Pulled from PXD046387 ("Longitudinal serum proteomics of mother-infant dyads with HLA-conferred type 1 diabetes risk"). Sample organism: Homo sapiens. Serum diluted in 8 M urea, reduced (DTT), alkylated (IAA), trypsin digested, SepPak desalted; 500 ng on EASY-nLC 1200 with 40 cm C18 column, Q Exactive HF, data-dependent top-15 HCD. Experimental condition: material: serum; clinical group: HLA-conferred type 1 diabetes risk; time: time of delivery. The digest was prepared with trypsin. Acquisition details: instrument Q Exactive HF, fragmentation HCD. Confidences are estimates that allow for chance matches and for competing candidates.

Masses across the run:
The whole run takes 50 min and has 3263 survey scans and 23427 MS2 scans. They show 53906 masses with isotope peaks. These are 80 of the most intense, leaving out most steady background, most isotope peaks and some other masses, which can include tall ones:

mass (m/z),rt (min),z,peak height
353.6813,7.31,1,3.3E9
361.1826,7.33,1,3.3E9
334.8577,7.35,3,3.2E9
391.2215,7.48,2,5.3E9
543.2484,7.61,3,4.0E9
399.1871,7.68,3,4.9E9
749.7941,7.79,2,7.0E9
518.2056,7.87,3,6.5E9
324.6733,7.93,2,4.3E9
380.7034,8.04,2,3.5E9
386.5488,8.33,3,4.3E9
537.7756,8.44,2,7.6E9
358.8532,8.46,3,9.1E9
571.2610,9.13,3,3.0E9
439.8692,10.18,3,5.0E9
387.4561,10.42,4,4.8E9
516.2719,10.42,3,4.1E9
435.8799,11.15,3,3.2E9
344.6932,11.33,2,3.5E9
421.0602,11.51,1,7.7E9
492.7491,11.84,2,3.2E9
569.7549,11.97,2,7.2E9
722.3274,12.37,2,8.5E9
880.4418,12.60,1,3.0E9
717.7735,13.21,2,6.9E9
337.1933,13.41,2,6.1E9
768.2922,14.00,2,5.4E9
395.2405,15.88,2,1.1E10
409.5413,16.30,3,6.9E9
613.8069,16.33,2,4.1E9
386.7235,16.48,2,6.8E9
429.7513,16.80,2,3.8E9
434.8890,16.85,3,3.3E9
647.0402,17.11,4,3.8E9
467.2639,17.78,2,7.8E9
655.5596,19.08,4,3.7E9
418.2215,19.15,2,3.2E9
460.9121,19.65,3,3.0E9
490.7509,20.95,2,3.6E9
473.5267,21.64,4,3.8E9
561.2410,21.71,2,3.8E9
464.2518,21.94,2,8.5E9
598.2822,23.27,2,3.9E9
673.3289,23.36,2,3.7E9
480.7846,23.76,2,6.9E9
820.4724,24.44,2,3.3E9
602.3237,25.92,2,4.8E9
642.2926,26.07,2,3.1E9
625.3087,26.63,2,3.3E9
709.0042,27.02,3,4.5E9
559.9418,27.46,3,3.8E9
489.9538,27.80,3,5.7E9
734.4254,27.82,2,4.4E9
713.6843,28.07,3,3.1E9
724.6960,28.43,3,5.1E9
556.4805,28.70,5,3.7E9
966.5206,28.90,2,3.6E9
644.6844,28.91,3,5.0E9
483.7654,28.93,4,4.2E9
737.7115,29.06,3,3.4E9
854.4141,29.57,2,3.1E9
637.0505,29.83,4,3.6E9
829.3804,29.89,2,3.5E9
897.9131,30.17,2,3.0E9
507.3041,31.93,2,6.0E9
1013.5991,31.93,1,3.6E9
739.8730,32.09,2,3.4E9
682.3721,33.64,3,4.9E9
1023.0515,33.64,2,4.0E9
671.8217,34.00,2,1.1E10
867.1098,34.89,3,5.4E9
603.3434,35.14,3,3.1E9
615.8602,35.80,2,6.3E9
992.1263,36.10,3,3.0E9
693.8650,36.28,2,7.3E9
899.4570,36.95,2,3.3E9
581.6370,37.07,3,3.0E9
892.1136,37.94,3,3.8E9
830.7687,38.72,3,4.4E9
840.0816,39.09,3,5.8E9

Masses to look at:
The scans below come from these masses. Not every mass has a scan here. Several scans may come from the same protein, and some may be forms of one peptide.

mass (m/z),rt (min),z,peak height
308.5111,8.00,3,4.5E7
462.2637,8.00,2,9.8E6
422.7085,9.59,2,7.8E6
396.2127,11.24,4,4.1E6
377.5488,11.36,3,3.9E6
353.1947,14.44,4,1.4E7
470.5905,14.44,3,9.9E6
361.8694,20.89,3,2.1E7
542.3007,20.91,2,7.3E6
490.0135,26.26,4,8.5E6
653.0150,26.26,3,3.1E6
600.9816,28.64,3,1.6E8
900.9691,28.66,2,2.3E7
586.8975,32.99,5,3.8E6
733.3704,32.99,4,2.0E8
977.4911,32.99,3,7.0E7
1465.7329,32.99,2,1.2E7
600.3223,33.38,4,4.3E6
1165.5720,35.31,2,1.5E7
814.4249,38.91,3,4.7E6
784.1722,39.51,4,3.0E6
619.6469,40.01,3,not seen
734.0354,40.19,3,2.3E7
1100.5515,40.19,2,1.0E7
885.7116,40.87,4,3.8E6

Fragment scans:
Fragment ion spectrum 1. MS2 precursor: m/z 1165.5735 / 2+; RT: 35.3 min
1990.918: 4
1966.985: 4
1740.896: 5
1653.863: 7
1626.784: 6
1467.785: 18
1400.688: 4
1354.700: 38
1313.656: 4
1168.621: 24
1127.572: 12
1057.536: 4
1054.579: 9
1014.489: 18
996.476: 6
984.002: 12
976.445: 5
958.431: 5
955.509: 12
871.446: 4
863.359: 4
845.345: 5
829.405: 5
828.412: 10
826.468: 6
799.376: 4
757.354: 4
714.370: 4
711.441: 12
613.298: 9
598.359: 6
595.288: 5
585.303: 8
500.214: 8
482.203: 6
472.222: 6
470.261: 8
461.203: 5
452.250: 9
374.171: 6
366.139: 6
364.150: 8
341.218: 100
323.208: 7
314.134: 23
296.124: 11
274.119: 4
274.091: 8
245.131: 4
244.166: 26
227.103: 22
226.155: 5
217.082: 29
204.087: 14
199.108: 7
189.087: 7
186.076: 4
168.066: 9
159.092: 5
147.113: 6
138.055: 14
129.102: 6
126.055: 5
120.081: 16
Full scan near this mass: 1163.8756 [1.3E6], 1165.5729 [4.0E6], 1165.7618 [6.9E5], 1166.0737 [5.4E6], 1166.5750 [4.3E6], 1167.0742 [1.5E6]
Interpretation: SEFPESWLWNVEDLKEPPK, 99%
From: Complement C3 (C3, P01024)
Ions assigned: 341.218 = y3, 1354.700 = y11, 217.082 = b2, 244.166 = y2, 1168.621 = y10, 314.134 = PES internal, 227.103 = PE internal, 1467.785 = y12, 120.081 = immonium F, 955.509 = y8, 984.002 = y16^2, 711.441 = y6, 296.124 = PES-H2O internal, 452.250 = y4-H2O, 1054.579 = y9, 613.298 = PESWL internal, 364.150 = b3, 500.214 = PESW internal, 470.261 = y4, 323.208 = y3-H2O, 1653.863 = y13, 199.108 = PE-CO internal, 189.087 = a2, 374.171 = EFP internal, 826.468 = y7, 598.359 = y5, 147.113 = y1, 129.102 = y1-H2O, 226.155 = y2-H2O, 845.345 = b7-H2O, 461.203 = b4, 976.445 = b8, 1740.896 = y14, 958.431 = b8-H2O, 159.092 = immonium W, 274.119 = SW internal, 863.359 = b7, 1057.536 = y17^2, 799.376 = PESWLW internal, 1966.985 = y16

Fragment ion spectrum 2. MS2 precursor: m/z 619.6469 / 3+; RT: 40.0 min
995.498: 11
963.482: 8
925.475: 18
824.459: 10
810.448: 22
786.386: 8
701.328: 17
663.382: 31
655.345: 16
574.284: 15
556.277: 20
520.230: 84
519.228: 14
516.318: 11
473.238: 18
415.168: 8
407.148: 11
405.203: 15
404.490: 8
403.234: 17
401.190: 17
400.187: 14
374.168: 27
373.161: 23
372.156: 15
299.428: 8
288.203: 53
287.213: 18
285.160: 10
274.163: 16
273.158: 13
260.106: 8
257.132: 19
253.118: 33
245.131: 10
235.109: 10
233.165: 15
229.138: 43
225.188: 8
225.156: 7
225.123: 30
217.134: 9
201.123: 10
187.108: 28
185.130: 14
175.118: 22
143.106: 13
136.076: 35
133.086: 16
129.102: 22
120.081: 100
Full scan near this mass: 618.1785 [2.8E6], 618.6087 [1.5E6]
Interpretation: PFEVTVMQDFFIDLR, 99%
From: Complement C3 (C3, P01024)
Ions assigned: 120.081 = immonium F, 288.203 = y2, 663.382 = y5, 374.168 = b3, 175.118 = y1, 810.448 = y6, 556.277 = b5-H2O, 473.238 = b4, 925.475 = y7, 403.234 = y3, 655.345 = b6-H2O, 574.284 = b5, 516.318 = y4, 245.131 = b2, 217.134 = a2, 786.386 = b7-H2O

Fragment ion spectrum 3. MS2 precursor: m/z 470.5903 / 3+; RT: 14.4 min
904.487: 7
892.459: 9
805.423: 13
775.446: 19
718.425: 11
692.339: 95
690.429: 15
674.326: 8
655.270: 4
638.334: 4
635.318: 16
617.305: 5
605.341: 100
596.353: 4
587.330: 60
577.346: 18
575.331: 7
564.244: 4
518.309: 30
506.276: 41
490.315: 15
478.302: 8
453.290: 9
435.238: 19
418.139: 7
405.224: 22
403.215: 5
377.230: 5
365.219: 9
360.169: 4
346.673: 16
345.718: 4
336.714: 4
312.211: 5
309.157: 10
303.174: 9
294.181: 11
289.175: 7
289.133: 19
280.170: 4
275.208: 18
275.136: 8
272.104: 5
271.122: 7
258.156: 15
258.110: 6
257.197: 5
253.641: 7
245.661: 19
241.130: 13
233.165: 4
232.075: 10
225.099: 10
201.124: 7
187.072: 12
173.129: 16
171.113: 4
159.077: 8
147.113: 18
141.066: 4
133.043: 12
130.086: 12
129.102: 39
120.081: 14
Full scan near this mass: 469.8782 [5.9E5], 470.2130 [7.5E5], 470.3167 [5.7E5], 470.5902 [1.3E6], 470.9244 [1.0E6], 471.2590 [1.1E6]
Interpretation: TRFISLGEAC[+57.0215]KK, 99%
From: Complement C3 (C3, P01024)
Ions assigned: 605.341 = b5, 692.339 = y6, 587.330 = b5-H2O, 506.276 = y4, 129.102 = y1-H2O, 518.309 = b4, 405.224 = b3, 289.133 = C[+57.0215]K internal, 435.238 = y3, 775.446 = b7, 147.113 = y1, 577.346 = a5, 275.208 = y2, 635.318 = y5, 346.673 = y6^2, 173.129 = IS-CO internal, 690.429 = a6, 258.156 = b2, 490.315 = a4, 120.081 = immonium F, 805.423 = y7, 241.130 = b2-NH3, 130.086 = y1-NH3, 187.072 = GE internal, 133.043 = immonium C(cam), 718.425 = b6, 232.075 = AC[+57.0215] internal, 309.157 = y5-H2O^2, 303.174 = b5^2, 892.459 = y8, 674.326 = y6-H2O, 159.077 = GE-CO internal, 418.139 = GEAC[+57.0215] internal, 253.641 = y4^2, 201.124 = IS internal, 904.487 = b8, 258.110 = GEA internal, 403.215 = y7^2, 617.305 = y5-H2O, 257.197 = y2-H2O, 377.230 = a3, 171.113 = LG internal, 360.169 = AC[+57.0215]K internal
Likely interfering peptide: VSHSEDDC[+57.0215]LAFK/3 at m/z 469.88, with 294.181 = y2, 365.219 = y3, 478.302 = y4, 638.334 = y5, 655.270 = b6

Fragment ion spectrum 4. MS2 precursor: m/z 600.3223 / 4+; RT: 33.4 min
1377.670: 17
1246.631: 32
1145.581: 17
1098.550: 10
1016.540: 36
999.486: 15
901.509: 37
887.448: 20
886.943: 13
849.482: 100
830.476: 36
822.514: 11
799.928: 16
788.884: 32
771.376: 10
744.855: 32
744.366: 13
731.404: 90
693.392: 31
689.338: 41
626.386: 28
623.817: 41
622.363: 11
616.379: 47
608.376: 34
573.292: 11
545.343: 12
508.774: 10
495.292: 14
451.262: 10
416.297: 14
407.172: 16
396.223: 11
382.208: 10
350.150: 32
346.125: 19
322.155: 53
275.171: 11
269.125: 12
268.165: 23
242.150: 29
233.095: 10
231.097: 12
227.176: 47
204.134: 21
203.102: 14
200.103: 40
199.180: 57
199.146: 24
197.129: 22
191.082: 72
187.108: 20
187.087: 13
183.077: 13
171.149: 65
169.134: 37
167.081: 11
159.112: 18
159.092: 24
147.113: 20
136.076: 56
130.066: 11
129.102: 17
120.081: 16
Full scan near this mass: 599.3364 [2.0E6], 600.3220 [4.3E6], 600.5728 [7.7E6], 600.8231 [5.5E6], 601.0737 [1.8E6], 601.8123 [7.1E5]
Interpretation: ILLQGTPVAQMTEDAVDAERLK, 99%
From: Complement C3 (C3, P01024)
Ions assigned: 731.404 = y6, 199.180 = a2, 616.379 = y5, 227.176 = b2, 623.817 = y11^2, 689.338 = y12^2, 200.103 = AQ internal, 169.134 = PV-CO internal, 901.509 = y8, 1016.540 = y9, 830.476 = y7, 608.376 = b6-H2O, 1246.631 = y11, 744.855 = y13-NH3^2, 788.884 = y14^2, 242.150 = LQ internal, 626.386 = b6, 268.165 = PVA internal, 197.129 = PV internal, 887.448 = y16^2 13C, 147.113 = y1, 346.125 = TED internal, 1145.581 = y10, 129.102 = y1-H2O, 1377.670 = y12, 416.297 = y3, 203.102 = TE-CO internal, 886.943 = y16^2, 744.366 = y13-H2O^2, 231.097 = TE internal, 545.343 = y4, 573.292 = y10^2, 396.223 = PVAQ internal, 822.514 = b8, 451.262 = y8^2, 233.095 = MT internal, 508.774 = y9^2

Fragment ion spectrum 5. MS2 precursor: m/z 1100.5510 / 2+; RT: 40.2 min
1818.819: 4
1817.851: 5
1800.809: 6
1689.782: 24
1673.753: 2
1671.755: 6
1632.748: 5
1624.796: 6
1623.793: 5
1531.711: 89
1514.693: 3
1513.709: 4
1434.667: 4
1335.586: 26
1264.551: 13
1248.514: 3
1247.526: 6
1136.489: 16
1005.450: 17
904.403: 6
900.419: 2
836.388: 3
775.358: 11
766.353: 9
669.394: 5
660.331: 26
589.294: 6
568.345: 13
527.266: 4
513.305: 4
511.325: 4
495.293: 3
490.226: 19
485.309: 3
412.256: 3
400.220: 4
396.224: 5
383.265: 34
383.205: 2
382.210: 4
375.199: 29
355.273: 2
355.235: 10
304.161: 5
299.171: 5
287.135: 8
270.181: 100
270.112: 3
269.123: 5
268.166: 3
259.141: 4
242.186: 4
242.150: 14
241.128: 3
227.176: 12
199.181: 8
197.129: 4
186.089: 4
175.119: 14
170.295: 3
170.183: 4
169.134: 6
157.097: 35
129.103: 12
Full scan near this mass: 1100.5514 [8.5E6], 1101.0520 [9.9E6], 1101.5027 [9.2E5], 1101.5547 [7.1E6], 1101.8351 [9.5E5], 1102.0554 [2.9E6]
Interpretation: [+43.0058]-ILLQGTPVAQMTEDAVDAER, 90%
From: Complement C3 (C3, P01024)
Ions assigned: 270.181 = b2, 1531.711 = y14, 157.097 = b1, 383.265 = b3, 375.199 = y3, 660.331 = y6, 1335.586 = y12, 1689.782 = y16, 490.226 = y4, 1005.450 = y9, 1136.489 = y10, 242.150 = LQ internal, 175.119 = y1, 568.345 = b5, 1264.551 = y11, 227.176 = LL internal, 129.103 = a1, 775.358 = y7, 355.235 = LLQ internal, 766.353 = y14^2, 199.181 = LL-CO internal, 287.135 = y2-NH3, 1800.809 = y17-NH3, 904.403 = y8, 1247.526 = y11-NH3, 589.294 = y5, 1671.755 = y16-H2O, 169.134 = PV-CO internal, 299.171 = LQG internal, 1632.748 = y15, 396.224 = PVAQ internal, 304.161 = y2, 669.394 = b6, 1817.851 = y17, 511.325 = b4, 400.220 = LQGT internal, 242.186 = a2, 1434.667 = y13, 197.129 = PV internal, 186.089 = QG internal, 527.266 = PVAQM internal, 1513.709 = y14-H2O, 1514.693 = y14-NH3, 412.256 = LLQG internal, 268.166 = PVA internal, 836.388 = y16-H2O^2, 355.273 = a3, 900.419 = y17-H2O^2

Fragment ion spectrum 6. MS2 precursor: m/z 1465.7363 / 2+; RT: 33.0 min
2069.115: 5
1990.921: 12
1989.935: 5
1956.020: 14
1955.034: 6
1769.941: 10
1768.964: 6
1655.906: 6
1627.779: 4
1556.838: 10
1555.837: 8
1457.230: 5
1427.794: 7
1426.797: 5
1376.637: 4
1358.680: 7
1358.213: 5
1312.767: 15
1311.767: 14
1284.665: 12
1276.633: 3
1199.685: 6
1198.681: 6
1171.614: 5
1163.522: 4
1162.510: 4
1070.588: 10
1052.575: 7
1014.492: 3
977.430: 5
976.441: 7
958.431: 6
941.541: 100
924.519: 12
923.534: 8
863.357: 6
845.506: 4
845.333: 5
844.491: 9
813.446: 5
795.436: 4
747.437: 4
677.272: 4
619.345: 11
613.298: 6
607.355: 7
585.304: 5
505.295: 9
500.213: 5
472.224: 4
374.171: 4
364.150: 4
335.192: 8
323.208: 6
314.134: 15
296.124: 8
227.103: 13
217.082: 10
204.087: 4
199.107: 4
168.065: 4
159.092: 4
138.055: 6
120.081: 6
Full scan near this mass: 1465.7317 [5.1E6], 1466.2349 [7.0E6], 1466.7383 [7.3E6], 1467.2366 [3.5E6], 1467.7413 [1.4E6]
Relative to scan 1, the neutral mass is about 600.33 Da heavier. Recurring here: that scan's b2, b3, b7 and b8. Moved by the same mass: scan 1's y1 to 747.437 (y7 here), y2 to 844.491 (y8 here), y3 to 941.541 (y9 here), y4 to 1070.588 (y10 here), y5 to 1198.681 (y11 here).
Interpretation: SEFPESWLWNVEDLKEPPKNGISTK, 99%
From: Complement C3 (C3, P01024)
Ions assigned: 941.541 = y9, 314.134 = PES internal, 1312.767 = y12 13C, 1311.767 = y12, 227.103 = PE internal, 924.519 = y9-NH3, 619.345 = y6, 1556.838 = y14 13C, 1070.588 = y10, 217.082 = b2, 505.295 = y5, 844.491 = y8, 296.124 = PES-H2O internal, 335.192 = y3, 1555.837 = y14, 923.534 = y9-H2O, 1052.575 = y10-H2O, 607.355 = PPKNGI internal, 976.441 = b8, 1427.794 = y13 13C, 958.431 = b8-H2O, 1768.964 = y16, 1199.685 = y11 13C, 1955.034 = y17, 1198.681 = y11, 323.208 = PPK internal, 863.357 = b7, 613.298 = PESWL internal, 120.081 = immonium F, 1457.230 = precursor-NH3^2, 1989.935 = b16, 500.213 = PESW internal, 1426.797 = y13, 364.150 = b3, 199.107 = PE-CO internal, 374.171 = EFP internal, 1163.522 = b9 13C, 1162.510 = b9, 747.437 = y7, 159.092 = immonium W, 677.272 = b6

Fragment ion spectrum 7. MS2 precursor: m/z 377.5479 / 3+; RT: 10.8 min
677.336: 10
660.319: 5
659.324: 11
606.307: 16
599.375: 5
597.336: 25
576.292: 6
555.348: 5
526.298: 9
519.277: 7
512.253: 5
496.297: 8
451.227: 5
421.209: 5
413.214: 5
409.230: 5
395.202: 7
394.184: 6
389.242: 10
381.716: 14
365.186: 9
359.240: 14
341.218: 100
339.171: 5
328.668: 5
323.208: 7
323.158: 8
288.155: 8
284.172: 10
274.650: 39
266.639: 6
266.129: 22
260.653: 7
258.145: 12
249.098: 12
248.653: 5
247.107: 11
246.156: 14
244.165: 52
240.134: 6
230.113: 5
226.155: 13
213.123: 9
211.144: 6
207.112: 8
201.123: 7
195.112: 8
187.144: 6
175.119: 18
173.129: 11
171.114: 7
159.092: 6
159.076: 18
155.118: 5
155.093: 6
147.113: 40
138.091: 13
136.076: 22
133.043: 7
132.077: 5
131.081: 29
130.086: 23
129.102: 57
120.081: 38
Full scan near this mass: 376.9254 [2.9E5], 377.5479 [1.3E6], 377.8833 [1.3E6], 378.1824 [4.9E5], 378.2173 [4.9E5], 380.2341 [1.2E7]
Interpretation: HQQT[-18.0106]VTIPPK, 80%; or HQQTVT[-18.0106]IPPK, 5%
The peaks do not settle the modification site.
From: Complement C3 (C3, P01024)
Ions assigned, assuming the first: 341.218 = y3, 129.102 = y1-H2O, 244.165 = y2, 147.113 = y1, 130.086 = y1-NH3, 266.129 = b2, 226.155 = y2-H2O, 249.098 = b2-NH3, 659.324 = b6-H2O, 677.336 = b6, 171.114 = y3^2, 323.208 = y3-H2O, 394.184 = b3, 576.292 = b5, 660.319 = b6-NH3, 555.348 = y5, 339.171 = b6^2, 230.113 = b4-H2O^2

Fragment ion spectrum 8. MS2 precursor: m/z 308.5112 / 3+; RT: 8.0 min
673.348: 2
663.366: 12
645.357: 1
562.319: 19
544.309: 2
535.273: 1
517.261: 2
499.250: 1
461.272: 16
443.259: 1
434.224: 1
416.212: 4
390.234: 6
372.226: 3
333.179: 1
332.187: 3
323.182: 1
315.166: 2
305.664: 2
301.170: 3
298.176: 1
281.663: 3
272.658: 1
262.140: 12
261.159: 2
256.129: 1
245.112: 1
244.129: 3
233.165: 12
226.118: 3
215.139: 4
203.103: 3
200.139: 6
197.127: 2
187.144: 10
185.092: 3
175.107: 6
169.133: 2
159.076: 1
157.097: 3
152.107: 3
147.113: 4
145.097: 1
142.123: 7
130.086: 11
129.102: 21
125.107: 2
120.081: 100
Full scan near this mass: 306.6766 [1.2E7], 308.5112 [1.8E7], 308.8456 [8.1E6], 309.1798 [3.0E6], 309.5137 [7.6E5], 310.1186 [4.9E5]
Interpretation: FLTTAKDK, 99%
From: Complement C3 (C3, P01024)
Ions assigned: 120.081 = immonium F, 129.102 = y1-H2O, 562.319 = y5, 461.272 = y4, 233.165 = a2, 663.366 = y6, 262.140 = y2, 130.086 = y1-NH3, 187.144 = LT-CO internal, 390.234 = y3, 175.107 = TT-CO internal, 200.139 = AK internal, 147.113 = y1, 215.139 = LT internal, 416.212 = TAKD internal, 244.129 = y2-H2O, 185.092 = TT-H2O internal, 332.187 = y6^2, 203.103 = TT internal, 281.663 = y5^2, 372.226 = y3-H2O, 315.166 = AKD internal, 197.127 = LT-H2O internal, 544.309 = y5-H2O, 261.159 = b2, 443.259 = y4-H2O, 245.112 = y2-NH3, 272.658 = y5-H2O^2, 645.357 = b6-NH3, 323.182 = b6-NH3^2

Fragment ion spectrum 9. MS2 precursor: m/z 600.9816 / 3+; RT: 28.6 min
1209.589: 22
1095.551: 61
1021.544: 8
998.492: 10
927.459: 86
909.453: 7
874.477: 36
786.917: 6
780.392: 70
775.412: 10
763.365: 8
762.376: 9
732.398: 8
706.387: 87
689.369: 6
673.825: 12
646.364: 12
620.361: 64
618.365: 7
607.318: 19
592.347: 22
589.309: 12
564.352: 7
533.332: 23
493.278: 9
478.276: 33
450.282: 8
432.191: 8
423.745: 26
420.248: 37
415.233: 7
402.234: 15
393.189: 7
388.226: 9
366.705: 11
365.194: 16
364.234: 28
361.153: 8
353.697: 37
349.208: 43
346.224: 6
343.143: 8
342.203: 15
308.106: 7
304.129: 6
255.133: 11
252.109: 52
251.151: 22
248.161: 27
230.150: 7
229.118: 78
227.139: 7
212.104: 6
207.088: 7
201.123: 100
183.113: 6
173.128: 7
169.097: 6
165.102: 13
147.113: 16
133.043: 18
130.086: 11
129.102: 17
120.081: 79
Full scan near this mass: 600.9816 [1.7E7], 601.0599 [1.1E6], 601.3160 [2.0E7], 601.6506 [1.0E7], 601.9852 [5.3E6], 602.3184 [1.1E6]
Interpretation: VELLHNPAFC[+57.0215]SLATTK, 99%
From: Complement C3 (C3, P01024)
Ions assigned: 201.123 = a2, 706.387 = b6, 927.459 = y8, 120.081 = immonium F, 229.118 = b2, 780.392 = y7, 620.361 = y6, 1095.551 = y10, 252.109 = HN internal, 349.208 = y3, 353.697 = b6^2, 420.248 = y4, 874.477 = b8, 478.276 = LLHN internal, 364.234 = LLH internal, 248.161 = y2, 533.332 = y5, 1209.589 = y11, 592.347 = b5, 251.151 = LH internal, 133.043 = immonium C(cam), 129.102 = y1-H2O, 365.194 = LHN internal, 147.113 = y1, 402.234 = y4-H2O, 342.203 = b3, 673.825 = y12^2, 130.086 = y1-NH3, 998.492 = y9, 493.278 = ELLH internal, 762.376 = y7-H2O, 361.153 = C[+57.0215]SL internal, 432.191 = C[+57.0215]SLA internal, 1021.544 = b9, 343.143 = C[+57.0215]SL-H2O internal, 763.365 = y7-NH3, 909.453 = y8-H2O, 564.352 = a5, 308.106 = FC[+57.0215] internal, 230.150 = y2-H2O, 169.097 = PA internal, 689.369 = b6-NH3, 786.917 = y14^2, 212.104 = NP internal

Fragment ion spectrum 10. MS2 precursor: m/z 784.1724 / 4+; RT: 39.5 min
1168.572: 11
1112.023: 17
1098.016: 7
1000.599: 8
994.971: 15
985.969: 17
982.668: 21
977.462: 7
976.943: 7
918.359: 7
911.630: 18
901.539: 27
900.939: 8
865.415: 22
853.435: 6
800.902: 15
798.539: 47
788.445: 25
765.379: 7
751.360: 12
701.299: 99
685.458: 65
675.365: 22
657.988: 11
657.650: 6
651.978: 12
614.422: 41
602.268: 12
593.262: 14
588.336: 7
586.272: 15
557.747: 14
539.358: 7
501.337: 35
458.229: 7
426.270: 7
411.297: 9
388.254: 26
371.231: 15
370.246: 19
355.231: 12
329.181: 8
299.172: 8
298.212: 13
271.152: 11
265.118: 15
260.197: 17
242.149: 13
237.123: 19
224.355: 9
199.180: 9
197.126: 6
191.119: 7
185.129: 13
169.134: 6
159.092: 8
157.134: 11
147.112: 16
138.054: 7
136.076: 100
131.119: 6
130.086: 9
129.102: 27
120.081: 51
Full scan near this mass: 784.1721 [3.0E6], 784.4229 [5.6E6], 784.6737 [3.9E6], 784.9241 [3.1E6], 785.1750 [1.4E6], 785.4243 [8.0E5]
Interpretation: NRWEDPGKQLYNVEATSYALLALLQLK, 99%
From: Complement C3 (C3, P01024)
Ions assigned: 136.076 = immonium Y, 701.299 = b5, 685.458 = y6, 798.539 = y7, 614.422 = y5, 501.337 = y4, 129.102 = y1-H2O, 388.254 = y3, 865.415 = b14^2, 982.668 = y9, 370.246 = y3-H2O, 911.630 = y8, 260.197 = y2, 1112.023 = b19^2, 985.969 = b17-H2O^2, 147.112 = y1, 586.272 = b4, 994.971 = b17^2, 371.231 = y3-NH3, 800.902 = b13^2, 242.149 = QL internal, 185.129 = AL internal, 298.212 = ALL internal, 751.360 = b12^2, 355.231 = LLQ internal, 271.152 = b2, 1168.572 = b20^2, 157.134 = AL-CO internal, 130.086 = y1-NH3, 411.297 = LLAL internal, 900.939 = b15^2, 159.092 = immonium W, 426.270 = ALLQ internal

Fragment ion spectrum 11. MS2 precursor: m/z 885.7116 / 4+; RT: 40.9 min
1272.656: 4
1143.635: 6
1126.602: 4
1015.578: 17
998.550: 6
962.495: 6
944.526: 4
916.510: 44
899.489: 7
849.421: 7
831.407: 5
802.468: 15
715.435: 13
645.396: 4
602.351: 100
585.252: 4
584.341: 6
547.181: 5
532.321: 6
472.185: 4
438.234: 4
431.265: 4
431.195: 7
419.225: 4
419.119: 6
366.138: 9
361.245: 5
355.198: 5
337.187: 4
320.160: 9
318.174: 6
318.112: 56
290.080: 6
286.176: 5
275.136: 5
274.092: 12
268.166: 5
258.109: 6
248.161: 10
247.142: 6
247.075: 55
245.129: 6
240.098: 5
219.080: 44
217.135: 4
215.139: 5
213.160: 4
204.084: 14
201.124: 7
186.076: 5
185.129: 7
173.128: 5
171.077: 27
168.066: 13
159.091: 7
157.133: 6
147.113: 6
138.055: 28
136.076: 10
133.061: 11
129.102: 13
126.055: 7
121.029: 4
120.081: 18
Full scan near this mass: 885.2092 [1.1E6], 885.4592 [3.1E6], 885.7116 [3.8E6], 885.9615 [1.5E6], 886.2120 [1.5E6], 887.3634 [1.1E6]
Interpretation: DM[+15.9949]ALTAFVLISLQEAKDIC[+57.0215]EEQVNSLPGSITK isolated at M+3, 90%
From: Complement C3 (C3, P01024)
Ions assigned: 602.351 = y6, 916.510 = y9, 120.081 = immonium F, 1015.578 = y10, 802.468 = y8, 715.435 = y7, 129.102 = y1-H2O, 248.161 = y2, 320.160 = TAF internal, 899.489 = y9-NH3, 998.550 = y10-NH3, 147.113 = y1, 584.341 = y6-H2O, 1143.635 = y11, 268.166 = LPG internal, 547.181 = C[+57.0215]EEQ internal, 286.176 = ALT internal, 355.198 = SLPG internal, 361.245 = y3, 1126.602 = y11-NH3, 431.265 = AFVL internal

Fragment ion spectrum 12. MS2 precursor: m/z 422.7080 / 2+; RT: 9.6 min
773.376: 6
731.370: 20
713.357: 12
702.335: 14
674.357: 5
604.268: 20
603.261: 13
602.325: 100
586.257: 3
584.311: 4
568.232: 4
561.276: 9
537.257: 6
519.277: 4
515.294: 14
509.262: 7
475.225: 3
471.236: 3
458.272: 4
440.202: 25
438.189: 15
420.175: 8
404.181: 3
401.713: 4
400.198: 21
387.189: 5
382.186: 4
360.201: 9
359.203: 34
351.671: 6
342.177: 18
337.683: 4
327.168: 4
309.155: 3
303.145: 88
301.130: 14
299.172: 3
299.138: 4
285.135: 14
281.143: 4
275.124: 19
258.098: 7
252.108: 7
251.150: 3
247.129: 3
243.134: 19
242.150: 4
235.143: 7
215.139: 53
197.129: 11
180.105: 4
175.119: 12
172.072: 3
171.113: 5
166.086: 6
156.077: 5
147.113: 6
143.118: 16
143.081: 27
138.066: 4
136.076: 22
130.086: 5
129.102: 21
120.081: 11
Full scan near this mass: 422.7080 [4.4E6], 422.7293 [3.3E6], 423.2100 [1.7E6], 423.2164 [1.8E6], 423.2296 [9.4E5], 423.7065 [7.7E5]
Interpretation: AAVYHHF, 99%
From: Complement C3 (C3, P01024)
Ions assigned: 303.145 = y2, 143.081 = b2, 440.202 = y3, 136.076 = immonium Y, 400.198 = VYH internal, 438.189 = YHH internal, 285.135 = y2-H2O, 702.335 = y5, 603.261 = y4, 120.081 = immonium F, 537.257 = VYHH internal, 773.376 = y6, 351.671 = y5^2, 166.086 = y1, 387.189 = y6^2, 242.150 = b3, 471.236 = AVYH internal

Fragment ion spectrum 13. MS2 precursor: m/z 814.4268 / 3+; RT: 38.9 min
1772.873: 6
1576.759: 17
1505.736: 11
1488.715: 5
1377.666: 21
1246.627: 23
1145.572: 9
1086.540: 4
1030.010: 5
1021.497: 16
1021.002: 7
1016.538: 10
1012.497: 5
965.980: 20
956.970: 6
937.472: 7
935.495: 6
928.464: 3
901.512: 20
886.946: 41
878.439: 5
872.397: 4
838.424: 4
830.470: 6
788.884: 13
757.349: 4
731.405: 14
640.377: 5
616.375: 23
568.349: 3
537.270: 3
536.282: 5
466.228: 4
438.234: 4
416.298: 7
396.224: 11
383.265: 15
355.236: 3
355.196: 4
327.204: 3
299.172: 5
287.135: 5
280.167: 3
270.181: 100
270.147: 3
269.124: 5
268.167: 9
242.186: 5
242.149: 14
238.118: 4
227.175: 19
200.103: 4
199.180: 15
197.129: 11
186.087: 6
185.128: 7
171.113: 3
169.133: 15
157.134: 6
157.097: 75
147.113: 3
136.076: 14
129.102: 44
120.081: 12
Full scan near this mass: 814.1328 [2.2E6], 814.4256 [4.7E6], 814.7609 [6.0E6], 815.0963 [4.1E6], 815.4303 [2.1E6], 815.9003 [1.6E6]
Relative to scan 4, the neutral mass is about 43.00 Da heavier. Shared peaks include that scan's y7, y8, y9, y10, y11, y12, y14^2 and y16^2. Moved by the same mass: scan 4's b2 to 270.181.
Interpretation: [+43.0058]-ILLQGTPVAQMTEDAVDAERLK, 90%
From: Complement C3 (C3, P01024)
Ions assigned: 270.181 = b2, 157.097 = b1, 129.102 = a1, 886.946 = y16^2, 616.375 = y5, 1246.627 = y11, 1377.666 = y12, 965.980 = y18^2, 901.512 = y8, 227.175 = LL internal, 1576.759 = y14, 1021.497 = y19-NH3^2, 169.133 = PV-CO internal, 199.180 = LL-CO internal, 383.265 = b3, 731.405 = y6, 242.149 = LQ internal, 788.884 = y14^2, 396.224 = PVAQ internal, 1505.736 = y13, 197.129 = PV internal, 1016.538 = y9, 1145.572 = y10, 268.167 = PVA internal, 937.472 = y17^2, 416.298 = y3, 1021.002 = y19-H2O^2, 1772.873 = y16, 956.970 = y18-H2O^2, 830.470 = y7, 186.087 = QG internal, 878.439 = y16-NH3^2, 1030.010 = y19^2, 269.124 = QGT-H2O internal, 1488.715 = y13-NH3, 299.172 = LQG internal, 287.135 = QGT internal, 242.186 = a2, 355.196 = GTPV internal, 1086.540 = y20^2, 200.103 = AQ internal, 838.424 = y15^2, 928.464 = y17-H2O^2, 568.349 = b5, 147.113 = y1, 171.113 = VA internal, 355.236 = LLQ internal

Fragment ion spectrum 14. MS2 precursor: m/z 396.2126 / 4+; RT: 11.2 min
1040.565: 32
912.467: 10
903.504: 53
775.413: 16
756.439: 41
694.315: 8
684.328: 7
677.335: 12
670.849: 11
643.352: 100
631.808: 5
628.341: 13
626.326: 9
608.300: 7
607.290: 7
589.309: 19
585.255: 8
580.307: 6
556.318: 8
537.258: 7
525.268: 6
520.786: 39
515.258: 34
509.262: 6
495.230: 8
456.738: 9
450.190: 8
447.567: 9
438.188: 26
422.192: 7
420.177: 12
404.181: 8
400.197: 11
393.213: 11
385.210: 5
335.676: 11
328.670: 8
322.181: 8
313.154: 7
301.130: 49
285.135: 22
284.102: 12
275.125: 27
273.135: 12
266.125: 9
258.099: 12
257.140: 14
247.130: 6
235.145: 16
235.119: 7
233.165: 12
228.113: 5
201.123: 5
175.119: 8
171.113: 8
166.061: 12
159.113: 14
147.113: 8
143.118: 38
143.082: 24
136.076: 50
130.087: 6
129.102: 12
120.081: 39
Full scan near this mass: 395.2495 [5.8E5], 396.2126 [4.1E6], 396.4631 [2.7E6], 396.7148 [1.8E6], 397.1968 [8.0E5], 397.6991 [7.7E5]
Against scan 12, the neutral mass is about 737.42 Da heavier. Recurring here: that scan's b2. Moved by the same mass: scan 12's y1 to 903.504 (y8 here), y2 to 1040.565 (y9 here).
Interpretation: AAVYHHFISD[-18.0106]GVRK, 75%; or AAVYHHFIS[-18.0106]DGVRK, 5%
The peaks do not settle the modification site.
From: Complement C3 (C3, P01024)
Ions assigned, assuming the first: 643.352 = y6, 903.504 = y8, 136.076 = immonium Y, 301.130 = YH internal, 756.439 = y7, 520.786 = y9^2, 120.081 = immonium F, 143.118 = AV-CO internal, 1040.565 = y9, 275.125 = HH internal, 438.188 = YHH internal, 143.082 = b2, 285.135 = HF internal, 589.309 = y10^2, 257.140 = HF-CO internal, 129.102 = y1-H2O, 273.135 = YH-CO internal, 670.849 = y11^2, 400.197 = VYH internal, 393.213 = y10^3, 626.326 = y6-NH3, 447.567 = y11^3, 585.255 = YHHF internal, 171.113 = AV internal, 147.113 = y1, 322.181 = y6^2, 556.318 = y5, 537.258 = VYHH internal, 422.192 = HHF internal, 130.087 = y1-NH3, 247.130 = HH-CO internal, 580.307 = y10-H2O^2, 201.123 = IS internal

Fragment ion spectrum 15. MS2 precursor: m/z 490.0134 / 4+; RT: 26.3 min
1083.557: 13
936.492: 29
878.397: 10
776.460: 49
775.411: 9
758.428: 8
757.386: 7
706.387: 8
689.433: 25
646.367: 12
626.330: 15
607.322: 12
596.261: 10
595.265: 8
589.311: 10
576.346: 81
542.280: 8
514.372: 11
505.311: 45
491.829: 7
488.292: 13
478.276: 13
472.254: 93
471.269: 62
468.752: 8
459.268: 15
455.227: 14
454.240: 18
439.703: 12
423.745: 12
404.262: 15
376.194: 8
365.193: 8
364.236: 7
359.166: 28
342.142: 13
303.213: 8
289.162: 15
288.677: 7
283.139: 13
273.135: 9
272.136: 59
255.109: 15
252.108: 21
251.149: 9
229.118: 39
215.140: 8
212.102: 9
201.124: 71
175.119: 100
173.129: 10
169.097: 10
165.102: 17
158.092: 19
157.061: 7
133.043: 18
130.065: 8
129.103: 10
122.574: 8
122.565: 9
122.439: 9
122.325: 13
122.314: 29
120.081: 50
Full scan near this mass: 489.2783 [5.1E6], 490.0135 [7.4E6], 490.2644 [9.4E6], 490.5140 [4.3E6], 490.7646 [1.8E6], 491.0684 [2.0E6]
Against scan 9, this peptide measures about 156.10 Da heavier. The peaks in common include scan 9's b2 and b6. Moved by the same mass: that scan's y1 to 303.213 (y2 here), y2 to 404.262 (y3 here), y3 to 505.311 (y4 here), y4 to 576.346 (y5 here), y5 to 689.433 (y6 here).
Interpretation: VELLHNPAFC[+57.0215]SLATTKR, 99%
From: Complement C3 (C3, P01024)
Ions assigned: 175.119 = y1, 576.346 = y5, 201.124 = a2, 120.081 = immonium F, 776.460 = y7, 505.311 = y4, 229.118 = b2, 936.492 = y8, 689.433 = y6, 252.108 = HN internal, 158.092 = y1-NH3, 133.043 = immonium C(cam), 626.330 = y11^2, 404.262 = y3, 478.276 = LLHN internal, 283.139 = NPA internal, 1083.557 = y9, 169.097 = PA internal, 251.149 = LH internal, 212.102 = NP internal, 303.213 = y2, 542.280 = y9^2, 468.752 = y8^2, 706.387 = b6, 365.193 = LHN internal, 364.236 = LLH internal, 288.677 = y5^2

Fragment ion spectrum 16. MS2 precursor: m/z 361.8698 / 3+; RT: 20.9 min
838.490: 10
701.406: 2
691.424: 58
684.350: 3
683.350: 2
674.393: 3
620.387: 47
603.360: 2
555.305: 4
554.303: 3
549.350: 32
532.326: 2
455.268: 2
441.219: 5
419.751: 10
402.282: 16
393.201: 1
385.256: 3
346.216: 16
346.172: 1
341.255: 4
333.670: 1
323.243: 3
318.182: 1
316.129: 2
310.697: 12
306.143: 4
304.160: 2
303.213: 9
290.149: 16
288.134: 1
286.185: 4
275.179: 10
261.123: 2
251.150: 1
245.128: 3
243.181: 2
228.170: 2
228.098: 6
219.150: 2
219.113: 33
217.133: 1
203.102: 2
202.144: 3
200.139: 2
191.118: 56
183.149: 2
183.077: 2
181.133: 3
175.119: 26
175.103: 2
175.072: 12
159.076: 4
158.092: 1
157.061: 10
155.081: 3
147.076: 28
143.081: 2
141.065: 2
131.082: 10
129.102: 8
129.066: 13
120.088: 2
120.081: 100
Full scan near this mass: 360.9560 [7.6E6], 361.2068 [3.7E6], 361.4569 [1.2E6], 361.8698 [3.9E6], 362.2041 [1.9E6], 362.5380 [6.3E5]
Interpretation: SSAFAAFVKR, 99%
From: Complement C3 (C3, P01024)
Ions assigned: 120.081 = immonium F, 691.424 = y6, 191.118 = AF-CO internal, 620.387 = y5, 219.113 = AF internal, 549.350 = y4, 147.076 = a2, 175.119 = y1, 346.216 = y6^2, 402.282 = y3, 290.149 = AFA internal, 310.697 = y5^2, 175.072 = b2, 157.061 = b2-H2O, 419.751 = y7^2, 131.082 = SA-CO internal, 838.490 = y7, 275.179 = y4^2, 303.213 = y2, 228.098 = b3-H2O, 286.185 = y2-NH3, 159.076 = SA internal, 306.143 = SAF internal, 674.393 = y6-NH3, 385.256 = y3-NH3, 603.360 = y5-NH3, 455.268 = y8^2, 141.065 = SA-H2O internal, 143.081 = AA internal, 228.170 = VK internal, 532.326 = y4-NH3, 158.092 = y1-NH3, 288.134 = SAF-H2O internal, 318.182 = AFV internal

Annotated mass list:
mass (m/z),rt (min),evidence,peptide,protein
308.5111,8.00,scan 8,FLTTAKDK,C3
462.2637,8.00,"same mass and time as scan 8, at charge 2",FLTTAKDK,C3
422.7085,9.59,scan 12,AAVYHHF,C3
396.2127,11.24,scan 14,AAVYHHFISD[-18.0106]GVRK (site uncertain),C3
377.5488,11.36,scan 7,HQQT[-18.0106]VTIPPK (site uncertain),C3
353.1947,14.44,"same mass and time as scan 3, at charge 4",TRFISLGEAC[+57.0215]KK,C3
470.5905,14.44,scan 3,TRFISLGEAC[+57.0215]KK,C3
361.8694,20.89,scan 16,SSAFAAFVKR,C3
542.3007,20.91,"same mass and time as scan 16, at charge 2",SSAFAAFVKR,C3
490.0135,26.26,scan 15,VELLHNPAFC[+57.0215]SLATTKR,C3
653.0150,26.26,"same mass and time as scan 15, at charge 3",VELLHNPAFC[+57.0215]SLATTKR,C3
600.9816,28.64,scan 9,VELLHNPAFC[+57.0215]SLATTK,C3
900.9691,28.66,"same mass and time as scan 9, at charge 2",VELLHNPAFC[+57.0215]SLATTK,C3
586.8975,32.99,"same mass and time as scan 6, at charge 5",SEFPESWLWNVEDLKEPPKNGISTK,C3
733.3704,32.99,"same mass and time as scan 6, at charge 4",SEFPESWLWNVEDLKEPPKNGISTK,C3
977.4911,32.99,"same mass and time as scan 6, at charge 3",SEFPESWLWNVEDLKEPPKNGISTK,C3
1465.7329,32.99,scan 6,SEFPESWLWNVEDLKEPPKNGISTK,C3
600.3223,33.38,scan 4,ILLQGTPVAQMTEDAVDAERLK,C3
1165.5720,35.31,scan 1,SEFPESWLWNVEDLKEPPK,C3
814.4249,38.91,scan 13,[+43.0058]-ILLQGTPVAQMTEDAVDAERLK,C3
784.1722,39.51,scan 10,NRWEDPGKQLYNVEATSYALLALLQLK,C3
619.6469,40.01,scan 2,PFEVTVMQDFFIDLR,C3
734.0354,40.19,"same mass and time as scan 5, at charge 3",[+43.0058]-ILLQGTPVAQMTEDAVDAER,C3
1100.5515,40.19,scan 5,[+43.0058]-ILLQGTPVAQMTEDAVDAER,C3
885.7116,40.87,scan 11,DM[+15.9949]ALTAFVLISLQEAKDIC[+57.0215]EEQVNSLPGSITK isolated at M+3,C3

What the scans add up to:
- Scans 1, 2, 3, 4, 5, 6, 7, 8, 9, 10, 11, 12, 13, 14, 15 and 16: 15 peptides of Complement C3 (C3, P01024). These scans cover residues 711-722, 765-789, 820-834, 864-880, 882-891, 914-927, 980-1001, 1063-1072, 1140-1171 and 1210-1244 of its 1663 residues.